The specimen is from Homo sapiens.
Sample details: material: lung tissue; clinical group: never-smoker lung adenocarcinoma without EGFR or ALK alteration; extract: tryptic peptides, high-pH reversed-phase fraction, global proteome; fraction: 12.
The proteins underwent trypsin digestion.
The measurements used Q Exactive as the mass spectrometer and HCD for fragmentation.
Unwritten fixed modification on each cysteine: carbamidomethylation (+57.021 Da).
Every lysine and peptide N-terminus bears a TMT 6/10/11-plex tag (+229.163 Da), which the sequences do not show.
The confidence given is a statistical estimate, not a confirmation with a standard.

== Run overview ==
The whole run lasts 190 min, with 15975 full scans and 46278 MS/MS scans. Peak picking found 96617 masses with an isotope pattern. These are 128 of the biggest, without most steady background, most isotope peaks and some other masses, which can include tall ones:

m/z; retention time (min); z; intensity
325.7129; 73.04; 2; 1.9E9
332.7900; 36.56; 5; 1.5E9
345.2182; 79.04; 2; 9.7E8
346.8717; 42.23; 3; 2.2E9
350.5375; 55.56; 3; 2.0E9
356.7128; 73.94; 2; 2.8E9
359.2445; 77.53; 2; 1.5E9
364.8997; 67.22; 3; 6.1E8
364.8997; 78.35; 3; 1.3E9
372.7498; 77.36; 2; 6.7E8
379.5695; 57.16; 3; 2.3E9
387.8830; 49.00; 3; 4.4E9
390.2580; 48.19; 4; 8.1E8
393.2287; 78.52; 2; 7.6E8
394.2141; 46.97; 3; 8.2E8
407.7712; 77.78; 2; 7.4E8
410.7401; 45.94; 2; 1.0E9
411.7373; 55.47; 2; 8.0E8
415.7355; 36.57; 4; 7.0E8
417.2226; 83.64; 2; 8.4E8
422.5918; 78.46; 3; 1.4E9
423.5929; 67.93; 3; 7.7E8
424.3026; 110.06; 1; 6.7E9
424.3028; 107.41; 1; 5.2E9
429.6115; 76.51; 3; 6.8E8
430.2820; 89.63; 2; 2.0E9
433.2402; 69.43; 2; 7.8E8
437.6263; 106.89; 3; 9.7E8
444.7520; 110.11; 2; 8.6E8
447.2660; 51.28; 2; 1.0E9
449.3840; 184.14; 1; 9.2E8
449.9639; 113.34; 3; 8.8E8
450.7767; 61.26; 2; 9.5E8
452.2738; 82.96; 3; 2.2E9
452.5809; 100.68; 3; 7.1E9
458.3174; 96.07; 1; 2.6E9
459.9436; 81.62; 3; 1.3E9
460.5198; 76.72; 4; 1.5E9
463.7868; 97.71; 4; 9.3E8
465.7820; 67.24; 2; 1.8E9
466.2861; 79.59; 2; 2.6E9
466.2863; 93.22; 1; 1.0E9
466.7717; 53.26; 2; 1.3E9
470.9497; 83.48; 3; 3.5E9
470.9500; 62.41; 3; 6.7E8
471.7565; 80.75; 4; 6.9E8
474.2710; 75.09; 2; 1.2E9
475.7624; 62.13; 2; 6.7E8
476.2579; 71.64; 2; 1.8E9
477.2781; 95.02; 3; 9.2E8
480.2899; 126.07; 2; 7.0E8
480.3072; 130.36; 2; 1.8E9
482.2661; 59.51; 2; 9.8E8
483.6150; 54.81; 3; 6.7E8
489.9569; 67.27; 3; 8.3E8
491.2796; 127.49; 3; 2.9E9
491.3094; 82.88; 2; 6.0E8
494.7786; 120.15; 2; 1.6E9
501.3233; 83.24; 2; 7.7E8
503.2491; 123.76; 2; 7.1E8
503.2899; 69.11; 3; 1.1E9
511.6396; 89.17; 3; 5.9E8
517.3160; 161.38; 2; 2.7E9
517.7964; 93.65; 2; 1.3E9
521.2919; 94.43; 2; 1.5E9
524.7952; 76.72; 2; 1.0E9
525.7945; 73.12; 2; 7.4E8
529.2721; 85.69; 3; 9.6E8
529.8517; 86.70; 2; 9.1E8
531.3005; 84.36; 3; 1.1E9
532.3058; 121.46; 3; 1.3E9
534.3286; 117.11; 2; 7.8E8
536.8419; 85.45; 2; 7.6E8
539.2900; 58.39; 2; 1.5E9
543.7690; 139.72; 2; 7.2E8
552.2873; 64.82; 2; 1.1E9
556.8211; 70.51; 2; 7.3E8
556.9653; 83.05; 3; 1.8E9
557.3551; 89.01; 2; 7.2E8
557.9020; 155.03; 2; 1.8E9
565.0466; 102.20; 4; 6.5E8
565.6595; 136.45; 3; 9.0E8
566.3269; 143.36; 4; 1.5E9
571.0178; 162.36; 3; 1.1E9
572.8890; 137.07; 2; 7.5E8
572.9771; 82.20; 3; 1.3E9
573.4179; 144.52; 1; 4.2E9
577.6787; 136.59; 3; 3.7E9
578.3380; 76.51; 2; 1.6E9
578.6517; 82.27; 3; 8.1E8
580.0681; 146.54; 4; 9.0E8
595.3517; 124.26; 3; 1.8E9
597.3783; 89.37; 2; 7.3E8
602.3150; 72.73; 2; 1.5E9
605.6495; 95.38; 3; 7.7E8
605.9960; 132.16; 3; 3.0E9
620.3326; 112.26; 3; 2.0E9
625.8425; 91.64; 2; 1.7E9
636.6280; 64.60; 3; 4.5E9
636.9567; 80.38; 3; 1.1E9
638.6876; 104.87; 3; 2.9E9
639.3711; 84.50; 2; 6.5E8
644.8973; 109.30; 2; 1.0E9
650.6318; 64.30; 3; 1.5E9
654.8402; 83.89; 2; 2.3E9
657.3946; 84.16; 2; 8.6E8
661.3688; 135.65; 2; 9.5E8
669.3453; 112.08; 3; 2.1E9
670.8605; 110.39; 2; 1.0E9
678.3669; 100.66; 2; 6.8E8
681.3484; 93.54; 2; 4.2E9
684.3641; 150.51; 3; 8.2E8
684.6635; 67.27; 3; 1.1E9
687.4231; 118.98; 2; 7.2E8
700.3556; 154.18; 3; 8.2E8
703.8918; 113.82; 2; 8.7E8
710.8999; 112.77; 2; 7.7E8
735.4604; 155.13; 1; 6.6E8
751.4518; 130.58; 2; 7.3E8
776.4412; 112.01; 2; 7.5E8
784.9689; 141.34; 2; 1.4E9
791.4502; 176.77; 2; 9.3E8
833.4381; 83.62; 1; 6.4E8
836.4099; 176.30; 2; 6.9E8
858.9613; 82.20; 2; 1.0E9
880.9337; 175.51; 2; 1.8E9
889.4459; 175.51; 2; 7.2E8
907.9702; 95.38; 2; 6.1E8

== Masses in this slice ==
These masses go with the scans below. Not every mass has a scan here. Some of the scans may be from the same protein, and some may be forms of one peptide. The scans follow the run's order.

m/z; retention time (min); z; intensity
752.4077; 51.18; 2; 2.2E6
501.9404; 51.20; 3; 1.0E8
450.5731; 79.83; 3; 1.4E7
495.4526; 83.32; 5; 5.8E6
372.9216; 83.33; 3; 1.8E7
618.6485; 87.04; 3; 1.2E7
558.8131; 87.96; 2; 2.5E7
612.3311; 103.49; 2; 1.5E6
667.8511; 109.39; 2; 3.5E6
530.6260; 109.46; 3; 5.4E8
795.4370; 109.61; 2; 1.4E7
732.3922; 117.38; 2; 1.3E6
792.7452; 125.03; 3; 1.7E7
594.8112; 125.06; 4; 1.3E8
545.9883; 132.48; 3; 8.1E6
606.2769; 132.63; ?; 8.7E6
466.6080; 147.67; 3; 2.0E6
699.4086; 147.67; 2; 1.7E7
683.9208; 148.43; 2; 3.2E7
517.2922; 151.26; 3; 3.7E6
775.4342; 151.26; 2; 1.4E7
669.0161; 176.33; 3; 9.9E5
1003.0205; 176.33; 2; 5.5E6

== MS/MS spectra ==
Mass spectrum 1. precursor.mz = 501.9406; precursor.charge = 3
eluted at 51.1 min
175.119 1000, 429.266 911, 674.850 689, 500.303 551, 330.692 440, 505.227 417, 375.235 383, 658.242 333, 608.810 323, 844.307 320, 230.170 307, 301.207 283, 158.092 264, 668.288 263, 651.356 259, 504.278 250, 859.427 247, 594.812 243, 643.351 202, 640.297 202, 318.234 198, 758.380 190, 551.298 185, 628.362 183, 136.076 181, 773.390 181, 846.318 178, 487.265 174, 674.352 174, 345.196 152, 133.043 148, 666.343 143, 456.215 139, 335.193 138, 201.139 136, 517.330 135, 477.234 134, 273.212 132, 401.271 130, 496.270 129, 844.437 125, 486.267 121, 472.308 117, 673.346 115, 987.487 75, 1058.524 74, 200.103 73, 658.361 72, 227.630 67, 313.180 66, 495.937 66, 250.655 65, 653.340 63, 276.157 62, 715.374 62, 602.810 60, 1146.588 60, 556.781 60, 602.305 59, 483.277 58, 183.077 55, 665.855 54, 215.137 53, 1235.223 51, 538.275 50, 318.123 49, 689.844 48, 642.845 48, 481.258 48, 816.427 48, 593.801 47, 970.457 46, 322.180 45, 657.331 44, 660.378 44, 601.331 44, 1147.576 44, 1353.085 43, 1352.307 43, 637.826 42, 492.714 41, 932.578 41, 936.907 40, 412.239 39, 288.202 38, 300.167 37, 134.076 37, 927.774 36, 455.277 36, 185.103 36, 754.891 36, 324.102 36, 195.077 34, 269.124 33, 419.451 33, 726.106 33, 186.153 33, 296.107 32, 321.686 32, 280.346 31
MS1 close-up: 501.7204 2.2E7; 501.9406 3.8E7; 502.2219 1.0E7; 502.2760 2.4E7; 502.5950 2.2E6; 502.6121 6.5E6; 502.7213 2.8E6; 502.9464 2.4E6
Fragment annotation:
m/z 175.119: y1
m/z 288.202: y2
m/z 375.235: y3
m/z 504.278: y4
m/z 660.378: y5
m/z 330.692: y5 2+
m/z 538.275: y9 2+
m/z 602.305: y10 2+
m/z 301.207: b1
m/z 429.266: b2
m/z 500.303: b3
m/z 628.362: b4
m/z 844.437: b6
m/z 608.810: b9 2+
m/z 158.092: y1-NH3
m/z 486.267: y4-H2O
m/z 643.351: y5-NH3
m/z 321.686: y5-H2O 2+
m/z 322.180: y5-NH3 2+
m/z 758.380: y6-NH3
m/z 859.427: y7-NH3
m/z 987.487: y8-NH3
m/z 1058.524: y9-NH3
m/z 412.239: b2-NH3
m/z 483.277: b3-NH3
m/z 556.781: b8-NH3 2+
m/z 273.212: a1
m/z 401.271: a2
m/z 472.308: a3
m/z 495.937: parent-H2O 3+
m/z 496.270: parent-NH3 3+
m/z 200.103: QA internal
m/z 230.170: whole tag
m/z 602.810: y10 2+ 13C
Top hit: AQAQTDRESLR
Chance of being right: 0.99

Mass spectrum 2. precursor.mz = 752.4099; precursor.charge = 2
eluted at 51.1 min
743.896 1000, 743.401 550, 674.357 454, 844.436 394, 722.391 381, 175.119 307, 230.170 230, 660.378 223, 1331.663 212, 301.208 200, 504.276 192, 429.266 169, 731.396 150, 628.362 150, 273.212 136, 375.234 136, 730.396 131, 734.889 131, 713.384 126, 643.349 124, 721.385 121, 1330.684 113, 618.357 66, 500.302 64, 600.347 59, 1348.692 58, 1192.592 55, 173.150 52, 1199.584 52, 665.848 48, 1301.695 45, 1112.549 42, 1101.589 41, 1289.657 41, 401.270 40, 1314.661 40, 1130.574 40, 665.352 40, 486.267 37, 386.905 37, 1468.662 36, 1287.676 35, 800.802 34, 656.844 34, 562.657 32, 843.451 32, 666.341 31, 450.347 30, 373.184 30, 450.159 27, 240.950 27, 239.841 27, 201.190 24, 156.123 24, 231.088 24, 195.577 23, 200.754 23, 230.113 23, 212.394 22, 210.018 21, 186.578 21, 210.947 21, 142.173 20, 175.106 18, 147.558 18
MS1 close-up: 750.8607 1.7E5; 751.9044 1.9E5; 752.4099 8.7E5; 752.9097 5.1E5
Same neutral mass as scan 1, in a different charge state and at about the same time. Shared peaks include scan 1's b2, b3, b4, b6, y1, y3, y4 and y5.
Fragment annotation:
m/z 175.119: y1
m/z 375.234: y3
m/z 504.276: y4
m/z 660.378: y5
m/z 301.208: b1
m/z 429.266: b2
m/z 500.302: b3
m/z 628.362: b4
m/z 844.436: b6
m/z 665.352: b10 2+
m/z 486.267: y4-H2O
m/z 643.349: y5-NH3
m/z 1112.549: b8-NH3
m/z 1199.584: b9-NH3
m/z 656.844: b10-NH3 2+
m/z 273.212: a1
m/z 401.270: a2
m/z 743.401: parent-H2O 2+
m/z 743.896: parent-NH3 2+
m/z 230.113: QT internal
m/z 373.184: TDR internal
m/z 230.170: whole tag
m/z 665.848: b10 2+ 13C
Top hit: AQAQTDRESLR
Chance of being right: 0.99

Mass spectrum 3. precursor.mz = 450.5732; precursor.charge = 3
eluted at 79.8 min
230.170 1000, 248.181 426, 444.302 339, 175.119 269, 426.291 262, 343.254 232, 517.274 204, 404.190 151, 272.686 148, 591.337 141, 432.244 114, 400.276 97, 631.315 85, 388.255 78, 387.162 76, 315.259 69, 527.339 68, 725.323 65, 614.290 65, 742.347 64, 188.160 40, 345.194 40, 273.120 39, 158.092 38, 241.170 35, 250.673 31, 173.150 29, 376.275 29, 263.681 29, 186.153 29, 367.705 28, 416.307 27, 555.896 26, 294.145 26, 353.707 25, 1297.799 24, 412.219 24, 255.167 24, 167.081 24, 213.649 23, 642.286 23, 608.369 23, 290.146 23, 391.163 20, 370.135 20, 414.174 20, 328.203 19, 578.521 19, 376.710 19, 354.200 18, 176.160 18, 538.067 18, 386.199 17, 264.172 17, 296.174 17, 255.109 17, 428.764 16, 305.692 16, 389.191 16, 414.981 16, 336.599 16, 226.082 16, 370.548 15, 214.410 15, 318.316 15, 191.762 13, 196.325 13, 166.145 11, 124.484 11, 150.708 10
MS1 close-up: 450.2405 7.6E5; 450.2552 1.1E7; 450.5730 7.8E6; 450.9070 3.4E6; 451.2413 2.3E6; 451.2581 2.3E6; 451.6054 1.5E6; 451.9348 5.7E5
Fragment annotation:
m/z 175.119: y1
m/z 290.146: y2
m/z 404.190: y3
m/z 517.274: y4
m/z 631.315: y5
m/z 343.254: b1
m/z 444.302: b2
m/z 591.337: b3
m/z 158.092: y1-NH3
m/z 273.120: y2-NH3
m/z 387.162: y3-NH3
m/z 614.290: y5-NH3
m/z 742.347: y6-NH3
m/z 426.291: b2-H2O
m/z 527.339: b3-CH4SO
m/z 315.259: a1
m/z 416.307: a2
m/z 230.170: whole tag
Top hit: LTM(ox)QNLNDR
Chance of being right: 0.65
Alternative assignments: ITM(ox)QNLNDR [0.35]
I/L variants: identical fragment masses.

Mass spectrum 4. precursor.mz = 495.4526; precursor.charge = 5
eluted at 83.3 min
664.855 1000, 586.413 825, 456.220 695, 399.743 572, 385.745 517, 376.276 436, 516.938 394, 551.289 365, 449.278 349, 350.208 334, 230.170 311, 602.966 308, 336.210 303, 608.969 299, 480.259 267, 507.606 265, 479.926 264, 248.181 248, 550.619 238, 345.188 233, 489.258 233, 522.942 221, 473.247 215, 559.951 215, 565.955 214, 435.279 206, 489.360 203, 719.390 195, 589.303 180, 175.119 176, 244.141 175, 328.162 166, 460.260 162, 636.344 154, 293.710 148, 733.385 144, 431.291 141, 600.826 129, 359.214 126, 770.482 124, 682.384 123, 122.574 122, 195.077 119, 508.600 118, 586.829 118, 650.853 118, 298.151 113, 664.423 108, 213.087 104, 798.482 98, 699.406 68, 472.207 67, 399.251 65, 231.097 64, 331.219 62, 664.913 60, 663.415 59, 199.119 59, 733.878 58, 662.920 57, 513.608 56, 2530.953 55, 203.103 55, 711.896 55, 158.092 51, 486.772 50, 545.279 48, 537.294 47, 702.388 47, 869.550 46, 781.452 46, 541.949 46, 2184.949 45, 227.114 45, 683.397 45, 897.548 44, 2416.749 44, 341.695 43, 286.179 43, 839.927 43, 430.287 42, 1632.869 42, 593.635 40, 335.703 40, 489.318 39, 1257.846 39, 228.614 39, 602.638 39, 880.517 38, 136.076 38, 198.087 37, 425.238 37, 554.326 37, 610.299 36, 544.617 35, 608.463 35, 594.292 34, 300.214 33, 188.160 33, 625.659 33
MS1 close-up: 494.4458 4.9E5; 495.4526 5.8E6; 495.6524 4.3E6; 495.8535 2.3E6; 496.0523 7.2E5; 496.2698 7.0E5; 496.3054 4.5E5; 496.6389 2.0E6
Fragment annotation:
m/z 175.119: y1
m/z 331.219: b1
m/z 460.260: b2
m/z 589.303: b3
m/z 702.388: b4
m/z 486.772: b6 2+
m/z 551.289: b7 2+
m/z 600.826: b8 2+
m/z 636.344: b9 2+
m/z 664.855: b10 2+
m/z 733.385: b11 2+
m/z 489.258: b11 3+
m/z 522.942: b12 3+
m/z 565.955: b13 3+
m/z 158.092: y1-NH3
m/z 244.141: y2-H2O
m/z 122.574: y2-H2O 2+
m/z 345.188: y3-CH4SO
m/z 473.247: y4-CH4SO
m/z 230.170: whole tag
Top hit: TEELNREVAGHTEQLQM(ox)SR
Chance of being right: 0.99
Probable co-eluting peptide: RGQQVVPLK (3+, m/z 494.99): y1 376.276, y2 489.360, y3 586.413, b4 699.406, b5 798.482, b6 897.548

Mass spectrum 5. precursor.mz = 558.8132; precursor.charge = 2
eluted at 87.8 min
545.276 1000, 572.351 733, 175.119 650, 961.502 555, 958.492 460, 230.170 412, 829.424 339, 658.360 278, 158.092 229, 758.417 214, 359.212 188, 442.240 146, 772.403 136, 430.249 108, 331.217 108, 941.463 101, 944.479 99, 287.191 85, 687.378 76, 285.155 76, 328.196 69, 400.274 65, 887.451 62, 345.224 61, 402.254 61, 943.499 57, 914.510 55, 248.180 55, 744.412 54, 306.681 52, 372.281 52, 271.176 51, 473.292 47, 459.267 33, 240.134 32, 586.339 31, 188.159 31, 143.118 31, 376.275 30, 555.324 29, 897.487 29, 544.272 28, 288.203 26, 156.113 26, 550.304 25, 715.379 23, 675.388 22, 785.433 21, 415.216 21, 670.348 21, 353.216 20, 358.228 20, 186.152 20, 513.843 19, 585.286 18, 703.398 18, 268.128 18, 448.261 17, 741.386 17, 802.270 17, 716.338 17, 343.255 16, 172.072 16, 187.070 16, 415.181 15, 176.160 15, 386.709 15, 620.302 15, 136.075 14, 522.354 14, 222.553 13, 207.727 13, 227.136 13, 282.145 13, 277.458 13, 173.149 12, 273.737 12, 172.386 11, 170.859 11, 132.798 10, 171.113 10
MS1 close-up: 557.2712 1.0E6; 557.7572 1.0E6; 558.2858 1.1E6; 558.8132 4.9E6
Fragment annotation:
m/z 175.119: y1
m/z 288.203: y2
m/z 345.224: y3
m/z 459.267: y4
m/z 572.351: y5
m/z 687.378: y6
m/z 758.417: y7
m/z 359.212: b1
m/z 430.249: b2
m/z 545.276: b3
m/z 658.360: b4
m/z 772.403: b5
m/z 829.424: b6
m/z 158.092: y1-NH3
m/z 271.176: y2-NH3
m/z 328.196: y3-NH3
m/z 442.240: y4-NH3
m/z 555.324: y5-NH3
m/z 670.348: y6-NH3
m/z 741.386: y7-NH3
m/z 331.217: a1
m/z 402.254: a2
m/z 744.412: a5
m/z 550.304: parent-NH3 2+
m/z 143.118: GL-CO internal
m/z 171.113: GL internal
m/z 172.072: NG internal
m/z 187.070: AD internal
m/z 285.155: ING internal
m/z 230.170: whole tag
Top hit: EADINGLR
Chance of being right: 0.98

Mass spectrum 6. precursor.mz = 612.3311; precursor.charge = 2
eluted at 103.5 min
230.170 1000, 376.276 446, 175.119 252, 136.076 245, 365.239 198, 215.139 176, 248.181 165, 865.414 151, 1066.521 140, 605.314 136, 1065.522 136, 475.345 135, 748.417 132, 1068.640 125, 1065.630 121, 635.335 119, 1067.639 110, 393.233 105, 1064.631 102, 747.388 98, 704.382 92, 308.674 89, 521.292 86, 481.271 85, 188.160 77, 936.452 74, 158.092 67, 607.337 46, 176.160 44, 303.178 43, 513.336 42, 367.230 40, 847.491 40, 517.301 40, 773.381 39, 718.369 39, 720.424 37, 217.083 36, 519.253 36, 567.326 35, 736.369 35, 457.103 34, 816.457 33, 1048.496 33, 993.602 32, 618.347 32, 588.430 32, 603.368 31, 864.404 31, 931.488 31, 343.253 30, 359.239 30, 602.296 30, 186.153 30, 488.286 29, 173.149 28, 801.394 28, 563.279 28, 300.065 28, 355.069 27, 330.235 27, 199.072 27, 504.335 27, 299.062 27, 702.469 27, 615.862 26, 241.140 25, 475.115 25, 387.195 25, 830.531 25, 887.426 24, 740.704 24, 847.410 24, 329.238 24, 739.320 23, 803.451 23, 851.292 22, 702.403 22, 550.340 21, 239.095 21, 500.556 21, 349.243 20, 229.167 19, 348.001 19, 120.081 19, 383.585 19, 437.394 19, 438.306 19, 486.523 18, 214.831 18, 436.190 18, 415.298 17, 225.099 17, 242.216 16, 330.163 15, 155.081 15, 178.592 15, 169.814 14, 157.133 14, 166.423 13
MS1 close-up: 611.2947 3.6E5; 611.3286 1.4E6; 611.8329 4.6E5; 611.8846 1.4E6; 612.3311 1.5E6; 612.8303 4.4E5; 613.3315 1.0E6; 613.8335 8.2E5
Fragment annotation:
m/z 175.119: y1
m/z 359.239: y3
m/z 488.286: y4
m/z 718.369: y6
m/z 847.410: y7
m/z 607.337: b3
m/z 736.369: b4
m/z 865.414: b5
m/z 936.452: b6
m/z 158.092: y1-NH3
m/z 349.243: a1
m/z 120.081: imm(F)
m/z 230.170: whole tag
Top hit: FETEQ(deam)ALR
Chance of being right: 0.55
Alternative assignments: EEFTEALR [0.20]; something else [0.25]
Another sequence also explains some of the peaks.

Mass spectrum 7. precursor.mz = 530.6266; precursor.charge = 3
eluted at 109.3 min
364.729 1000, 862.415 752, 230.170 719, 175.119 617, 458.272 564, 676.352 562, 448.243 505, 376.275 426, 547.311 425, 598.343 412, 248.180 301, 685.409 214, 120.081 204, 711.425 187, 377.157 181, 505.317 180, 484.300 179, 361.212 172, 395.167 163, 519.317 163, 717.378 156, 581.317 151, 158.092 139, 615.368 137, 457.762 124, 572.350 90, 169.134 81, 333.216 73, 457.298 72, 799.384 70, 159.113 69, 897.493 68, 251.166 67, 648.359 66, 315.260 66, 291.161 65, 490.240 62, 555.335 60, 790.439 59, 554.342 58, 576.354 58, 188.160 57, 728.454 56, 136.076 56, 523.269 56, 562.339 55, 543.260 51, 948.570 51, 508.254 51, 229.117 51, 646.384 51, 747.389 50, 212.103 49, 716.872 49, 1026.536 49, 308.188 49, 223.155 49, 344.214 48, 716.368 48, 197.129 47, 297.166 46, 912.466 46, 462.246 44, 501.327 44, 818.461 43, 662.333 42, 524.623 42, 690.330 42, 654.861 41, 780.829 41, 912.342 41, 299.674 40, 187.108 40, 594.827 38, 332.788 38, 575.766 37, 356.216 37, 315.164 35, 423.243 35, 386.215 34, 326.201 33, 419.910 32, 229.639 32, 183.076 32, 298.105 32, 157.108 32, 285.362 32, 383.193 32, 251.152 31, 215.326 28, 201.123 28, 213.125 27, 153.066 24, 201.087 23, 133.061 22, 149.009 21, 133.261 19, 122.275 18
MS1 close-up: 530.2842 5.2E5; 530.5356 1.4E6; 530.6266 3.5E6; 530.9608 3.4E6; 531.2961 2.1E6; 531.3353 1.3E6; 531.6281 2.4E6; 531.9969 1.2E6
Fragment annotation:
m/z 175.119: y1
m/z 501.327: y4
m/z 251.166: y4 2+
m/z 615.368: y5
m/z 308.188: y5 2+
m/z 728.454: y6
m/z 364.729: y6 2+
m/z 457.762: y8 2+
m/z 361.212: b1
m/z 448.243: b2
m/z 547.311: b3
m/z 676.352: b4
m/z 747.389: b5
m/z 862.415: b6
m/z 157.108: y1-H2O
m/z 158.092: y1-NH3
m/z 484.300: y4-NH3
m/z 598.343: y5-NH3
m/z 299.674: y5-NH3 2+
m/z 711.425: y6-NH3
m/z 356.216: y6-NH3 2+
m/z 897.493: y8-NH3
m/z 1026.536: y9-NH3
m/z 333.216: a1
m/z 519.317: a3
m/z 648.359: a4
m/z 524.623: parent-H2O 3+
m/z 159.113: SV-CO internal
m/z 183.076: EA-H2O internal
m/z 187.108: SV internal
m/z 201.087: EA internal
m/z 201.123: VE-CO internal
m/z 229.117: VE internal
m/z 230.170: whole tag
Top hit: MSVEADINGLRR
Chance of being right: 0.99

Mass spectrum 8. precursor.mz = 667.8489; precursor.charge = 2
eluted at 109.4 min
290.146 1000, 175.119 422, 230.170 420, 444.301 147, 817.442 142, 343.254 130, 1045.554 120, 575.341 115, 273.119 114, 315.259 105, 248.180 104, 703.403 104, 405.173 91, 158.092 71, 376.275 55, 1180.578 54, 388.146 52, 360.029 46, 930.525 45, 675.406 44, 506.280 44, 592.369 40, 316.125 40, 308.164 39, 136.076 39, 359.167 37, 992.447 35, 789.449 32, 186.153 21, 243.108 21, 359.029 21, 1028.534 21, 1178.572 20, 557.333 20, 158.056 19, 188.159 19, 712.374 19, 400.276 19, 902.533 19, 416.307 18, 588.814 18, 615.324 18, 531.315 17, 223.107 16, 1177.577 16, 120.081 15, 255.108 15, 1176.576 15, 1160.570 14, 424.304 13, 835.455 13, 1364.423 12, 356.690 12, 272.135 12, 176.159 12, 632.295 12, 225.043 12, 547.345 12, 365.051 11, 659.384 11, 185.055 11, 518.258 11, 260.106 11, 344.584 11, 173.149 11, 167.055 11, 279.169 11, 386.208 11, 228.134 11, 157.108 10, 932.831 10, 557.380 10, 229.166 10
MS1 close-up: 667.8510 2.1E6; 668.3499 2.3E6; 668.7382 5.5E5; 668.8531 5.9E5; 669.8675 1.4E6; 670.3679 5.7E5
Fragment annotation:
m/z 175.119: y1
m/z 290.146: y2
m/z 405.173: y3
m/z 518.258: y4
m/z 632.295: y5
m/z 992.447: y8
m/z 343.254: b1
m/z 444.301: b2
m/z 575.341: b3
m/z 703.403: b4
m/z 817.442: b5
m/z 930.525: b6
m/z 1045.554: b7
m/z 1160.570: b8
m/z 157.108: y1-H2O
m/z 158.092: y1-NH3
m/z 272.135: y2-H2O
m/z 273.119: y2-NH3
m/z 388.146: y3-NH3
m/z 557.333: b3-H2O
m/z 1028.534: b7-NH3
m/z 315.259: a1
m/z 416.307: a2
m/z 547.345: a3
m/z 675.406: a4
m/z 789.449: a5
m/z 902.533: a6
m/z 228.134: NL internal
m/z 243.108: QN internal
m/z 260.106: MQ internal
m/z 230.170: whole tag
Top hit: LTMQNLN(deam)DR
Chance of being right: 0.65
Alternative assignments: ITMQNLN(deam)DR [0.30]
I/L variants: identical fragment masses.

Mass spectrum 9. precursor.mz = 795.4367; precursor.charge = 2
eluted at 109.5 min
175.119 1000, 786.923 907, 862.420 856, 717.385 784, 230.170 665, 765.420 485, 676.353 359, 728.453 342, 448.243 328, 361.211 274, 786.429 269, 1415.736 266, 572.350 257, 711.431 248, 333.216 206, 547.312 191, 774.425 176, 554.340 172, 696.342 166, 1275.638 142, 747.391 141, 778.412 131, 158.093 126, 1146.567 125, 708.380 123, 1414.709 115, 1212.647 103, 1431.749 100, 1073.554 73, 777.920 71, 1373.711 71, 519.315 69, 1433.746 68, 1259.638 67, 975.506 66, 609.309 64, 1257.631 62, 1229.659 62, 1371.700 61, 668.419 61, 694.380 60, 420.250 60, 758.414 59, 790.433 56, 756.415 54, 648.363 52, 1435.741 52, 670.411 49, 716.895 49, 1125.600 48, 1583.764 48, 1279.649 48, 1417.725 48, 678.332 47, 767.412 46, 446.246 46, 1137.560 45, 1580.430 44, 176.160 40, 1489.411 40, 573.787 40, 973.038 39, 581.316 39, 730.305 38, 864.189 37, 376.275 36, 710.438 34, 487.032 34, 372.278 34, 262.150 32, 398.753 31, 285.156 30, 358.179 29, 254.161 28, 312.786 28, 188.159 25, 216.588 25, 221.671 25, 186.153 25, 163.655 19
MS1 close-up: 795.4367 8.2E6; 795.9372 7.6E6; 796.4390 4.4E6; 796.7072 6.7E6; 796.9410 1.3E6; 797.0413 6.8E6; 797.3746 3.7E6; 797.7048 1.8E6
Same neutral mass as scan 7, in a different charge state and at about the same time. Shared peaks include that scan's b1, b2, b3, b4, b5, b6, y1 and y6.
Fragment annotation:
m/z 175.119: y1
m/z 728.453: y6
m/z 1229.659: y11
m/z 361.211: b1
m/z 448.243: b2
m/z 547.312: b3
m/z 676.353: b4
m/z 747.391: b5
m/z 862.420: b6
m/z 975.506: b7
m/z 1146.567: b9
m/z 708.380: b11 2+
m/z 158.093: y1-NH3
m/z 711.431: y6-NH3
m/z 1125.600: y10-NH3
m/z 333.216: a1
m/z 420.250: a2
m/z 519.315: a3
m/z 648.363: a4
m/z 786.429: parent-H2O 2+
m/z 786.923: parent-NH3 2+
m/z 285.156: ING internal
m/z 230.170: whole tag
Top hit: MSVEADINGLRR
Chance of being right: 0.99

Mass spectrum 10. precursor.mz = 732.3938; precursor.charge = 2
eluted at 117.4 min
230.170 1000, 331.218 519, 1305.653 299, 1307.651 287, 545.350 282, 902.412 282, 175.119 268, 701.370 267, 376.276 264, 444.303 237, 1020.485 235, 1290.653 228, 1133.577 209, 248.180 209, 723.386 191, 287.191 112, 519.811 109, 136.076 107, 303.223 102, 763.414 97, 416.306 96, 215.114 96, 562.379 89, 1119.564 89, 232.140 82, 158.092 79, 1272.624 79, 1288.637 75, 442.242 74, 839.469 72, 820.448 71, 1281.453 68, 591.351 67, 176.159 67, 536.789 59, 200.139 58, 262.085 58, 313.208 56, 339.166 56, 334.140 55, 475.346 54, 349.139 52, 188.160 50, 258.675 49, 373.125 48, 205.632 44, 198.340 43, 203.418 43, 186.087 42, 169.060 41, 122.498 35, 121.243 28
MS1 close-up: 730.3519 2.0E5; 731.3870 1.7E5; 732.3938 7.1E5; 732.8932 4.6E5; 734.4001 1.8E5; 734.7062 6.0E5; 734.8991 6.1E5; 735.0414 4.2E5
Fragment annotation: -
Top hit: unassigned

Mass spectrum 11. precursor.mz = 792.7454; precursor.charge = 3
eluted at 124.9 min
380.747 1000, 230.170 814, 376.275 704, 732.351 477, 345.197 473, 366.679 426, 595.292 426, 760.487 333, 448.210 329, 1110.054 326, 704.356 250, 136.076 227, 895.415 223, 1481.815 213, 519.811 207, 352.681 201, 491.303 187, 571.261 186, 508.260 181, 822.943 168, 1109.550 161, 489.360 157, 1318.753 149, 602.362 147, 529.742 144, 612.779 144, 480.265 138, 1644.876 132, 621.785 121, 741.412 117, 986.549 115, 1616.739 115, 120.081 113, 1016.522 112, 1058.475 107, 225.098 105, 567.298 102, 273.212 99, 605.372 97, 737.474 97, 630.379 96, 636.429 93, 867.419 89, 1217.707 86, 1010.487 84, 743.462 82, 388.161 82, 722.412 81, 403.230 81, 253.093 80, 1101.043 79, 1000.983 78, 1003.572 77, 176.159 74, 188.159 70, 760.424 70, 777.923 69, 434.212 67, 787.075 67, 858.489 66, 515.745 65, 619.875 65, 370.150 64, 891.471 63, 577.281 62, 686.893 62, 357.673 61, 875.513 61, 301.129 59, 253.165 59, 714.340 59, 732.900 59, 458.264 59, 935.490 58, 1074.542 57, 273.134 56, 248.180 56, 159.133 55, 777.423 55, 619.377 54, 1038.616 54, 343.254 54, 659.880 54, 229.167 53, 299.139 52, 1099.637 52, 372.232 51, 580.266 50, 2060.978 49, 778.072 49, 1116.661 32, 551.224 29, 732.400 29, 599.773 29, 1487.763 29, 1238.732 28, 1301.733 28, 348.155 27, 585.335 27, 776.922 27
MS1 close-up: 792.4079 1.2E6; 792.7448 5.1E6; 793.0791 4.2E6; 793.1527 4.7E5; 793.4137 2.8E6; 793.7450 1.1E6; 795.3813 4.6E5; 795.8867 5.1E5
Fragment annotation:
m/z 376.275: y1
m/z 491.303: y2
m/z 760.487: y4
m/z 380.747: y4 2+
m/z 875.513: y5
m/z 1003.572: y6
m/z 1116.661: y7
m/z 1217.707: y8
m/z 1318.753: y9
m/z 659.880: y9 2+
m/z 1481.815: y10
m/z 741.412: y10 2+
m/z 1644.876: y11
m/z 822.943: y11 2+
m/z 891.471: y12 2+
m/z 1016.522: y14 2+
m/z 345.197: b1
m/z 508.260: b2
m/z 595.292: b3
m/z 732.351: b4
m/z 366.679: b4 2+
m/z 895.415: b5
m/z 448.210: b5 2+
m/z 1058.475: b6
m/z 529.742: b6 2+
m/z 580.266: b7 2+
m/z 1616.739: b11
m/z 1000.983: b14 2+
m/z 630.379: y3-NH3
m/z 743.462: y4-NH3
m/z 372.232: y4-NH3 2+
m/z 858.489: y5-NH3
m/z 986.549: y6-NH3
m/z 1099.637: y7-NH3
m/z 1301.733: y9-NH3
m/z 732.400: y10-H2O 2+
m/z 732.900: y10-NH3 2+
m/z 577.281: b3-H2O
m/z 714.340: b4-H2O
m/z 357.673: b4-H2O 2+
m/z 571.261: b7-H2O 2+
m/z 621.785: b8-H2O 2+
m/z 480.265: a2
m/z 567.298: a3
m/z 704.356: a4
m/z 867.419: a5
m/z 787.075: parent-NH3 3+
m/z 225.098: SH internal
m/z 273.134: HY-CO internal
m/z 301.129: HY internal
m/z 370.150: YSH-H2O internal
m/z 388.161: YSH internal
m/z 551.224: YSHY internal
m/z 136.076: imm(Y)
m/z 230.170: whole tag
Top hit: DYSHYYTTIQDLRDK
Chance of being right: 0.99

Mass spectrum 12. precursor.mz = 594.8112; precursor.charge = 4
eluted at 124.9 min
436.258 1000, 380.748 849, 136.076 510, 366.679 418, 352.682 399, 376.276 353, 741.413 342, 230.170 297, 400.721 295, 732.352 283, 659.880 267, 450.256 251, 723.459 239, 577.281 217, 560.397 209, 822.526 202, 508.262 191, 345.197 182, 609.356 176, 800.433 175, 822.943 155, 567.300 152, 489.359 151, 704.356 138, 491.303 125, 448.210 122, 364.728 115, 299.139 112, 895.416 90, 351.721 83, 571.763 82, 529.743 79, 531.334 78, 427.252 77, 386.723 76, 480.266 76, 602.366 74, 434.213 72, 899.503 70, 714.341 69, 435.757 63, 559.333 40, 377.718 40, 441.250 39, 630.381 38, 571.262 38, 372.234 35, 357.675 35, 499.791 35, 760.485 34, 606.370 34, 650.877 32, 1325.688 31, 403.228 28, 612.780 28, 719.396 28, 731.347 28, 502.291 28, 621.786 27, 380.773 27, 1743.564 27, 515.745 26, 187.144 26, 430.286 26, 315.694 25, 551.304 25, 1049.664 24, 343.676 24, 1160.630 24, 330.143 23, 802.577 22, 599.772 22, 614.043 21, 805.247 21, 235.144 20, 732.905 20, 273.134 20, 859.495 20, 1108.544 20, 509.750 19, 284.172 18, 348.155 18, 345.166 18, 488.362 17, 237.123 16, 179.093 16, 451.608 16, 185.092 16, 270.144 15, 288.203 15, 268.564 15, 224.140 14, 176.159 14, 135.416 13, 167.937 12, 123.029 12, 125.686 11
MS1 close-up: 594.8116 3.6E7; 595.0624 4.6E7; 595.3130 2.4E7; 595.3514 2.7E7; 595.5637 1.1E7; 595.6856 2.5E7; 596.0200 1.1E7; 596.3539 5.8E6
The same neutral mass as scan 11, at another charge and at about the same time. The peaks in common include that scan's b6 2+, y1, y2, y4, y4 2+, y9 2+, y10 2+ and y11 2+.
Fragment annotation:
m/z 376.276: y1
m/z 491.303: y2
m/z 760.485: y4
m/z 380.748: y4 2+
m/z 502.291: y6 2+
m/z 609.356: y8 2+
m/z 659.880: y9 2+
m/z 741.413: y10 2+
m/z 822.943: y11 2+
m/z 345.197: b1
m/z 508.262: b2
m/z 732.352: b4
m/z 366.679: b4 2+
m/z 895.416: b5
m/z 448.210: b5 2+
m/z 529.743: b6 2+
m/z 630.381: y3-NH3
m/z 315.694: y3-NH3 2+
m/z 372.234: y4-NH3 2+
m/z 650.877: y9-H2O 2+
m/z 732.905: y10-NH3 2+
m/z 577.281: b3-H2O
m/z 714.341: b4-H2O
m/z 357.675: b4-H2O 2+
m/z 571.262: b7-H2O 2+
m/z 621.786: b8-H2O 2+
m/z 480.266: a2
m/z 567.300: a3
m/z 704.356: a4
m/z 136.076: imm(Y)
m/z 230.170: whole tag
Top hit: DYSHYYTTIQDLRDK
Chance of being right: 0.99

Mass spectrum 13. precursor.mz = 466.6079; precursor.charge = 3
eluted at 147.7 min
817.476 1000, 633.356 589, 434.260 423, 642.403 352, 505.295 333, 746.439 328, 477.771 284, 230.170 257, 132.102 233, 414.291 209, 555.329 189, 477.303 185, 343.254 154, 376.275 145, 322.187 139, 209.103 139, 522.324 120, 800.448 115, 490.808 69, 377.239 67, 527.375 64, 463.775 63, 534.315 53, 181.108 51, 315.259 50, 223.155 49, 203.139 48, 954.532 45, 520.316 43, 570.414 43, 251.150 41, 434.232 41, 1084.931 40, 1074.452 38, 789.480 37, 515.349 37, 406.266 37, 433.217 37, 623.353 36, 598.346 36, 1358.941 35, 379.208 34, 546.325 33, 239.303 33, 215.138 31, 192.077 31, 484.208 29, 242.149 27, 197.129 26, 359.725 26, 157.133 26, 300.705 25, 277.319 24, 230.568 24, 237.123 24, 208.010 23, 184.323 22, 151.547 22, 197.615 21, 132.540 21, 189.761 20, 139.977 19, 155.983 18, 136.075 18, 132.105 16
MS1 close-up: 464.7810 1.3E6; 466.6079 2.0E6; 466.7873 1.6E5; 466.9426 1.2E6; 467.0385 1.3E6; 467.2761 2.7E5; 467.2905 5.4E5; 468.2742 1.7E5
Fragment annotation:
m/z 132.102: y1
m/z 203.139: y2
m/z 377.239: b1
m/z 434.260: b2
m/z 505.295: b3
m/z 633.356: b4
m/z 746.439: b5
m/z 817.476: b6
m/z 954.532: b7
m/z 477.771: b7 2+
m/z 534.315: b8 2+
m/z 598.346: b9 2+
m/z 800.448: b6-NH3
m/z 406.266: a2
m/z 477.303: a3
m/z 789.480: a6
m/z 181.108: AH-CO internal
m/z 209.103: AH internal
m/z 223.155: HI-CO internal
m/z 242.149: QL internal
m/z 251.150: HI internal
m/z 322.187: LAH internal
m/z 379.208: HIQ internal
m/z 230.170: whole tag
Top hit: FGAQLAHIQAL
Chance of being right: 0.99

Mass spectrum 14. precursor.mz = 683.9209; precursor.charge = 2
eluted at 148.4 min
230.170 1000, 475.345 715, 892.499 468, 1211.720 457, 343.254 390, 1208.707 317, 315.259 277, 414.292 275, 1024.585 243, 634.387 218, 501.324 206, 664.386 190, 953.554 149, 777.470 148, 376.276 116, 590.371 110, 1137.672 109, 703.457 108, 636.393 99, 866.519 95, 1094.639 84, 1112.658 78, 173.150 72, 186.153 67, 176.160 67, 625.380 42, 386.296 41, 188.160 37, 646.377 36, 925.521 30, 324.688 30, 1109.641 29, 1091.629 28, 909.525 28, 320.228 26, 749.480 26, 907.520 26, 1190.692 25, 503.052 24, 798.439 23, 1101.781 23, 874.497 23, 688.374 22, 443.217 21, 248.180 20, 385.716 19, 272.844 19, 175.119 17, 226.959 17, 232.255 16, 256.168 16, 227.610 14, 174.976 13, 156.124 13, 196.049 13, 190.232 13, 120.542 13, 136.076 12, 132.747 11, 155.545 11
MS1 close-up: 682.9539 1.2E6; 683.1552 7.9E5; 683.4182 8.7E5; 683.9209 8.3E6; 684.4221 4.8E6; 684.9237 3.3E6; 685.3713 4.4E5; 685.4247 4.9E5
Fragment annotation:
m/z 475.345: y2
m/z 590.371: y3
m/z 703.457: y4
m/z 866.519: y5
m/z 953.554: y6
m/z 1024.585: y7
m/z 343.254: b1
m/z 414.292: b2
m/z 501.324: b3
m/z 664.386: b4
m/z 777.470: b5
m/z 892.499: b6
m/z 625.380: b7 2+
m/z 646.377: b4-H2O
m/z 315.259: a1
m/z 386.296: a2
m/z 636.393: a4
m/z 749.480: a5
m/z 136.076: imm(Y)
m/z 230.170: whole tag
Top hit: LASYLDKV
Chance of being right: 0.99

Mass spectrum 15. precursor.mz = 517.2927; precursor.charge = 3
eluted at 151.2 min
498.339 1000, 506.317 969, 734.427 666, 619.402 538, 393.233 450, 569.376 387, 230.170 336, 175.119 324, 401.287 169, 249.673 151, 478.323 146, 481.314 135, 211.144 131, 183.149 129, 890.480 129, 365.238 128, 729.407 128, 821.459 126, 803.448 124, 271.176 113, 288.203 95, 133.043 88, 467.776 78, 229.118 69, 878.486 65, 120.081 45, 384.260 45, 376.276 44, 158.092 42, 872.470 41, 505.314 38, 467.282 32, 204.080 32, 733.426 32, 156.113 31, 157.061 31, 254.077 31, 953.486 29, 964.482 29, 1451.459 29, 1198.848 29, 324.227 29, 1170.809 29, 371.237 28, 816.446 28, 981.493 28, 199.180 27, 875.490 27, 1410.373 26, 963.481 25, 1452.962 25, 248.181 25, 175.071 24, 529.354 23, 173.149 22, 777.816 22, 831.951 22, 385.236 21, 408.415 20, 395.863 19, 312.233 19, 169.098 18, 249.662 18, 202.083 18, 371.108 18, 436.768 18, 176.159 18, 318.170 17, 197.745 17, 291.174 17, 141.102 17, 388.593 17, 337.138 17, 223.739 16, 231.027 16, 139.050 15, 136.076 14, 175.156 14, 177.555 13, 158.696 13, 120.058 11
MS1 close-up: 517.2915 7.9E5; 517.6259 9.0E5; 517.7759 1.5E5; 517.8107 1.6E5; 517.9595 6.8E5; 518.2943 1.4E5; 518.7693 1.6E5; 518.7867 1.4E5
Fragment annotation:
m/z 175.119: y1
m/z 288.203: y2
m/z 401.287: y3
m/z 498.339: y4
m/z 249.673: y4 2+
m/z 569.376: y5
m/z 729.407: y6
m/z 816.446: y7
m/z 393.233: b1
m/z 506.317: b2
m/z 619.402: b3
m/z 734.427: b4
m/z 821.459: b5
m/z 981.493: b6
m/z 158.092: y1-NH3
m/z 271.176: y2-NH3
m/z 384.260: y3-NH3
m/z 481.314: y4-NH3
m/z 803.448: b5-H2O
m/z 963.481: b6-H2O
m/z 365.238: a1
m/z 478.323: a2
m/z 141.102: AP-CO internal
m/z 169.098: AP internal
m/z 183.149: PL-CO internal
m/z 211.144: PL internal
m/z 229.118: LD internal
m/z 324.227: PLL internal
m/z 133.043: imm(C(cam))
m/z 136.076: imm(Y)
m/z 230.170: whole tag
m/z 964.482: b6-H2O 13C
Top hit: YLLDSCAPLLR
Chance of being right: 0.99

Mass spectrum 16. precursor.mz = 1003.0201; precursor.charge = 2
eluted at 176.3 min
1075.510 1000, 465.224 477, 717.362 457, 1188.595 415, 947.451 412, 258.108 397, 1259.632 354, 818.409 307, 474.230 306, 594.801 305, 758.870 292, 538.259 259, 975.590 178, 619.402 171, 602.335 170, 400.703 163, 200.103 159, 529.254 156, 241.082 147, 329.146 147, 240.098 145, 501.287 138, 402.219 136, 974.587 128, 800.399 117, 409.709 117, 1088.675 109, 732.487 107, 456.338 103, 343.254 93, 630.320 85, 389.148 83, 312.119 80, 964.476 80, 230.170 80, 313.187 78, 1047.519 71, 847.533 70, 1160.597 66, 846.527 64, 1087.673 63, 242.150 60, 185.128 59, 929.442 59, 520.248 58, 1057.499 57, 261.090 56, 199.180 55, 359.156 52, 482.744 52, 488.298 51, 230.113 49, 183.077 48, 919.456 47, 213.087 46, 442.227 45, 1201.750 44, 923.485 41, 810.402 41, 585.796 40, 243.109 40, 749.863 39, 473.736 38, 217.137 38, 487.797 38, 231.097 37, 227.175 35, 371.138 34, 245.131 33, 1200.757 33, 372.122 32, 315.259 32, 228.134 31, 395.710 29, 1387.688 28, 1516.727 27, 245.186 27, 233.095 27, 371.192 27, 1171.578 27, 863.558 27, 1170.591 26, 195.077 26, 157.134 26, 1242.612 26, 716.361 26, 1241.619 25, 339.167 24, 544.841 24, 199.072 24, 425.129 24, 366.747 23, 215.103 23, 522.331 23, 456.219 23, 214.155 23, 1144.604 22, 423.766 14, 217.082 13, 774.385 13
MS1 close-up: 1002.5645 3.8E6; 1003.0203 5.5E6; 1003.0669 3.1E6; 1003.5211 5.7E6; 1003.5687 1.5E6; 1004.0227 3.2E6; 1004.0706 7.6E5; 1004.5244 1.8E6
Fragment annotation:
m/z 245.186: y2
m/z 402.219: b2
m/z 501.287: b3
m/z 602.335: b4
m/z 717.362: b5
m/z 818.409: b6
m/z 947.451: b7
m/z 1075.510: b8
m/z 1188.595: b9
m/z 1259.632: b10
m/z 1387.688: b11
m/z 1516.727: b12
m/z 227.175: y2-H2O
m/z 800.399: b6-H2O
m/z 929.442: b7-H2O
m/z 1057.499: b8-H2O
m/z 1170.591: b9-H2O
m/z 1171.578: b9-NH3
m/z 1241.619: b10-H2O
m/z 1242.612: b10-NH3
m/z 919.456: a7
m/z 1047.519: a8
m/z 1160.597: a9
m/z 313.187: QLA internal
m/z 329.146: AQE internal
m/z 359.156: TEQ internal
m/z 371.138: QEM-H2O internal
m/z 371.192: EQL internal
m/z 389.148: QEM internal
m/z 442.227: EQLA internal
m/z 230.170: whole tag
Top hit: GDVTDTEQLAQEMLII
Chance of being right: 0.99

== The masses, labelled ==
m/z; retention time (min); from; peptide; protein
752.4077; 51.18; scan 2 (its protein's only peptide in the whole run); AQAQTDRESLR; HLA-B (rests on one peptide)
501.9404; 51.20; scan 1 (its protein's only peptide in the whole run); AQAQTDRESLR; HLA-B (rests on one peptide)
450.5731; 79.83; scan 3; LTM(ox)QNLNDR (I or L uncertain); KRT19 (or a close relative)
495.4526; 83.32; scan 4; TEELNREVAGHTEQLQM(ox)SR; KRT19 (or a close relative)
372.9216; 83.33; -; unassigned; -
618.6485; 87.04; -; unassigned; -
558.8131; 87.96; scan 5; EADINGLR; KRT19 (or a close relative)
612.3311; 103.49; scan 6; FETEQ(deam)ALR (uncertain); KRT19 (or a close relative), if the peptide is right
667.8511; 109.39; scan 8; LTMQNLN(deam)DR (I or L uncertain); KRT19 (or a close relative)
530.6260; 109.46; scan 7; MSVEADINGLRR; KRT19 (or a close relative)
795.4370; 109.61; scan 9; MSVEADINGLRR; KRT19 (or a close relative)
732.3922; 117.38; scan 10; unassigned; -
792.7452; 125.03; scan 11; DYSHYYTTIQDLRDK; KRT19 (or a close relative)
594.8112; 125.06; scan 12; DYSHYYTTIQDLRDK; KRT19 (or a close relative)
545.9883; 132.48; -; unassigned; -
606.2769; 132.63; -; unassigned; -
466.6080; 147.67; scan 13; FGAQLAHIQAL; KRT19 (or a close relative)
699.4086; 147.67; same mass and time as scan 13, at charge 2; FGAQLAHIQAL; KRT19 (or a close relative)
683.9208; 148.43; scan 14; LASYLDKV; KRT19 (or a close relative)
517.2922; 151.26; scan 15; YLLDSCAPLLR; GCN1
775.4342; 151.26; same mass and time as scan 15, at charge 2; YLLDSCAPLLR; GCN1
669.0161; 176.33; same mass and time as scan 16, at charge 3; GDVTDTEQLAQEMLII; GCN1
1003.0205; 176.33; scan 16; GDVTDTEQLAQEMLII; GCN1

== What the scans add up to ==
- Scans 3, 4, 5, 7, 8, 9, 11, 12, 13 and 14: 7 peptides of Keratin, type I cytoskeletal 19 (KRT19, P08727). These scans cover residues 82-98, 126-140, 177-188, 275-293 and 331-341 of its 400 residues. 4 of the peptides could also come from a close relative. Scan 6 may belong here too.
- Scans 15 and 16: 2 peptides of Stalled ribosome sensor GCN1 (GCN1, Q92616). These scans cover residues 241-251 and 658-673 of its 2671 residues.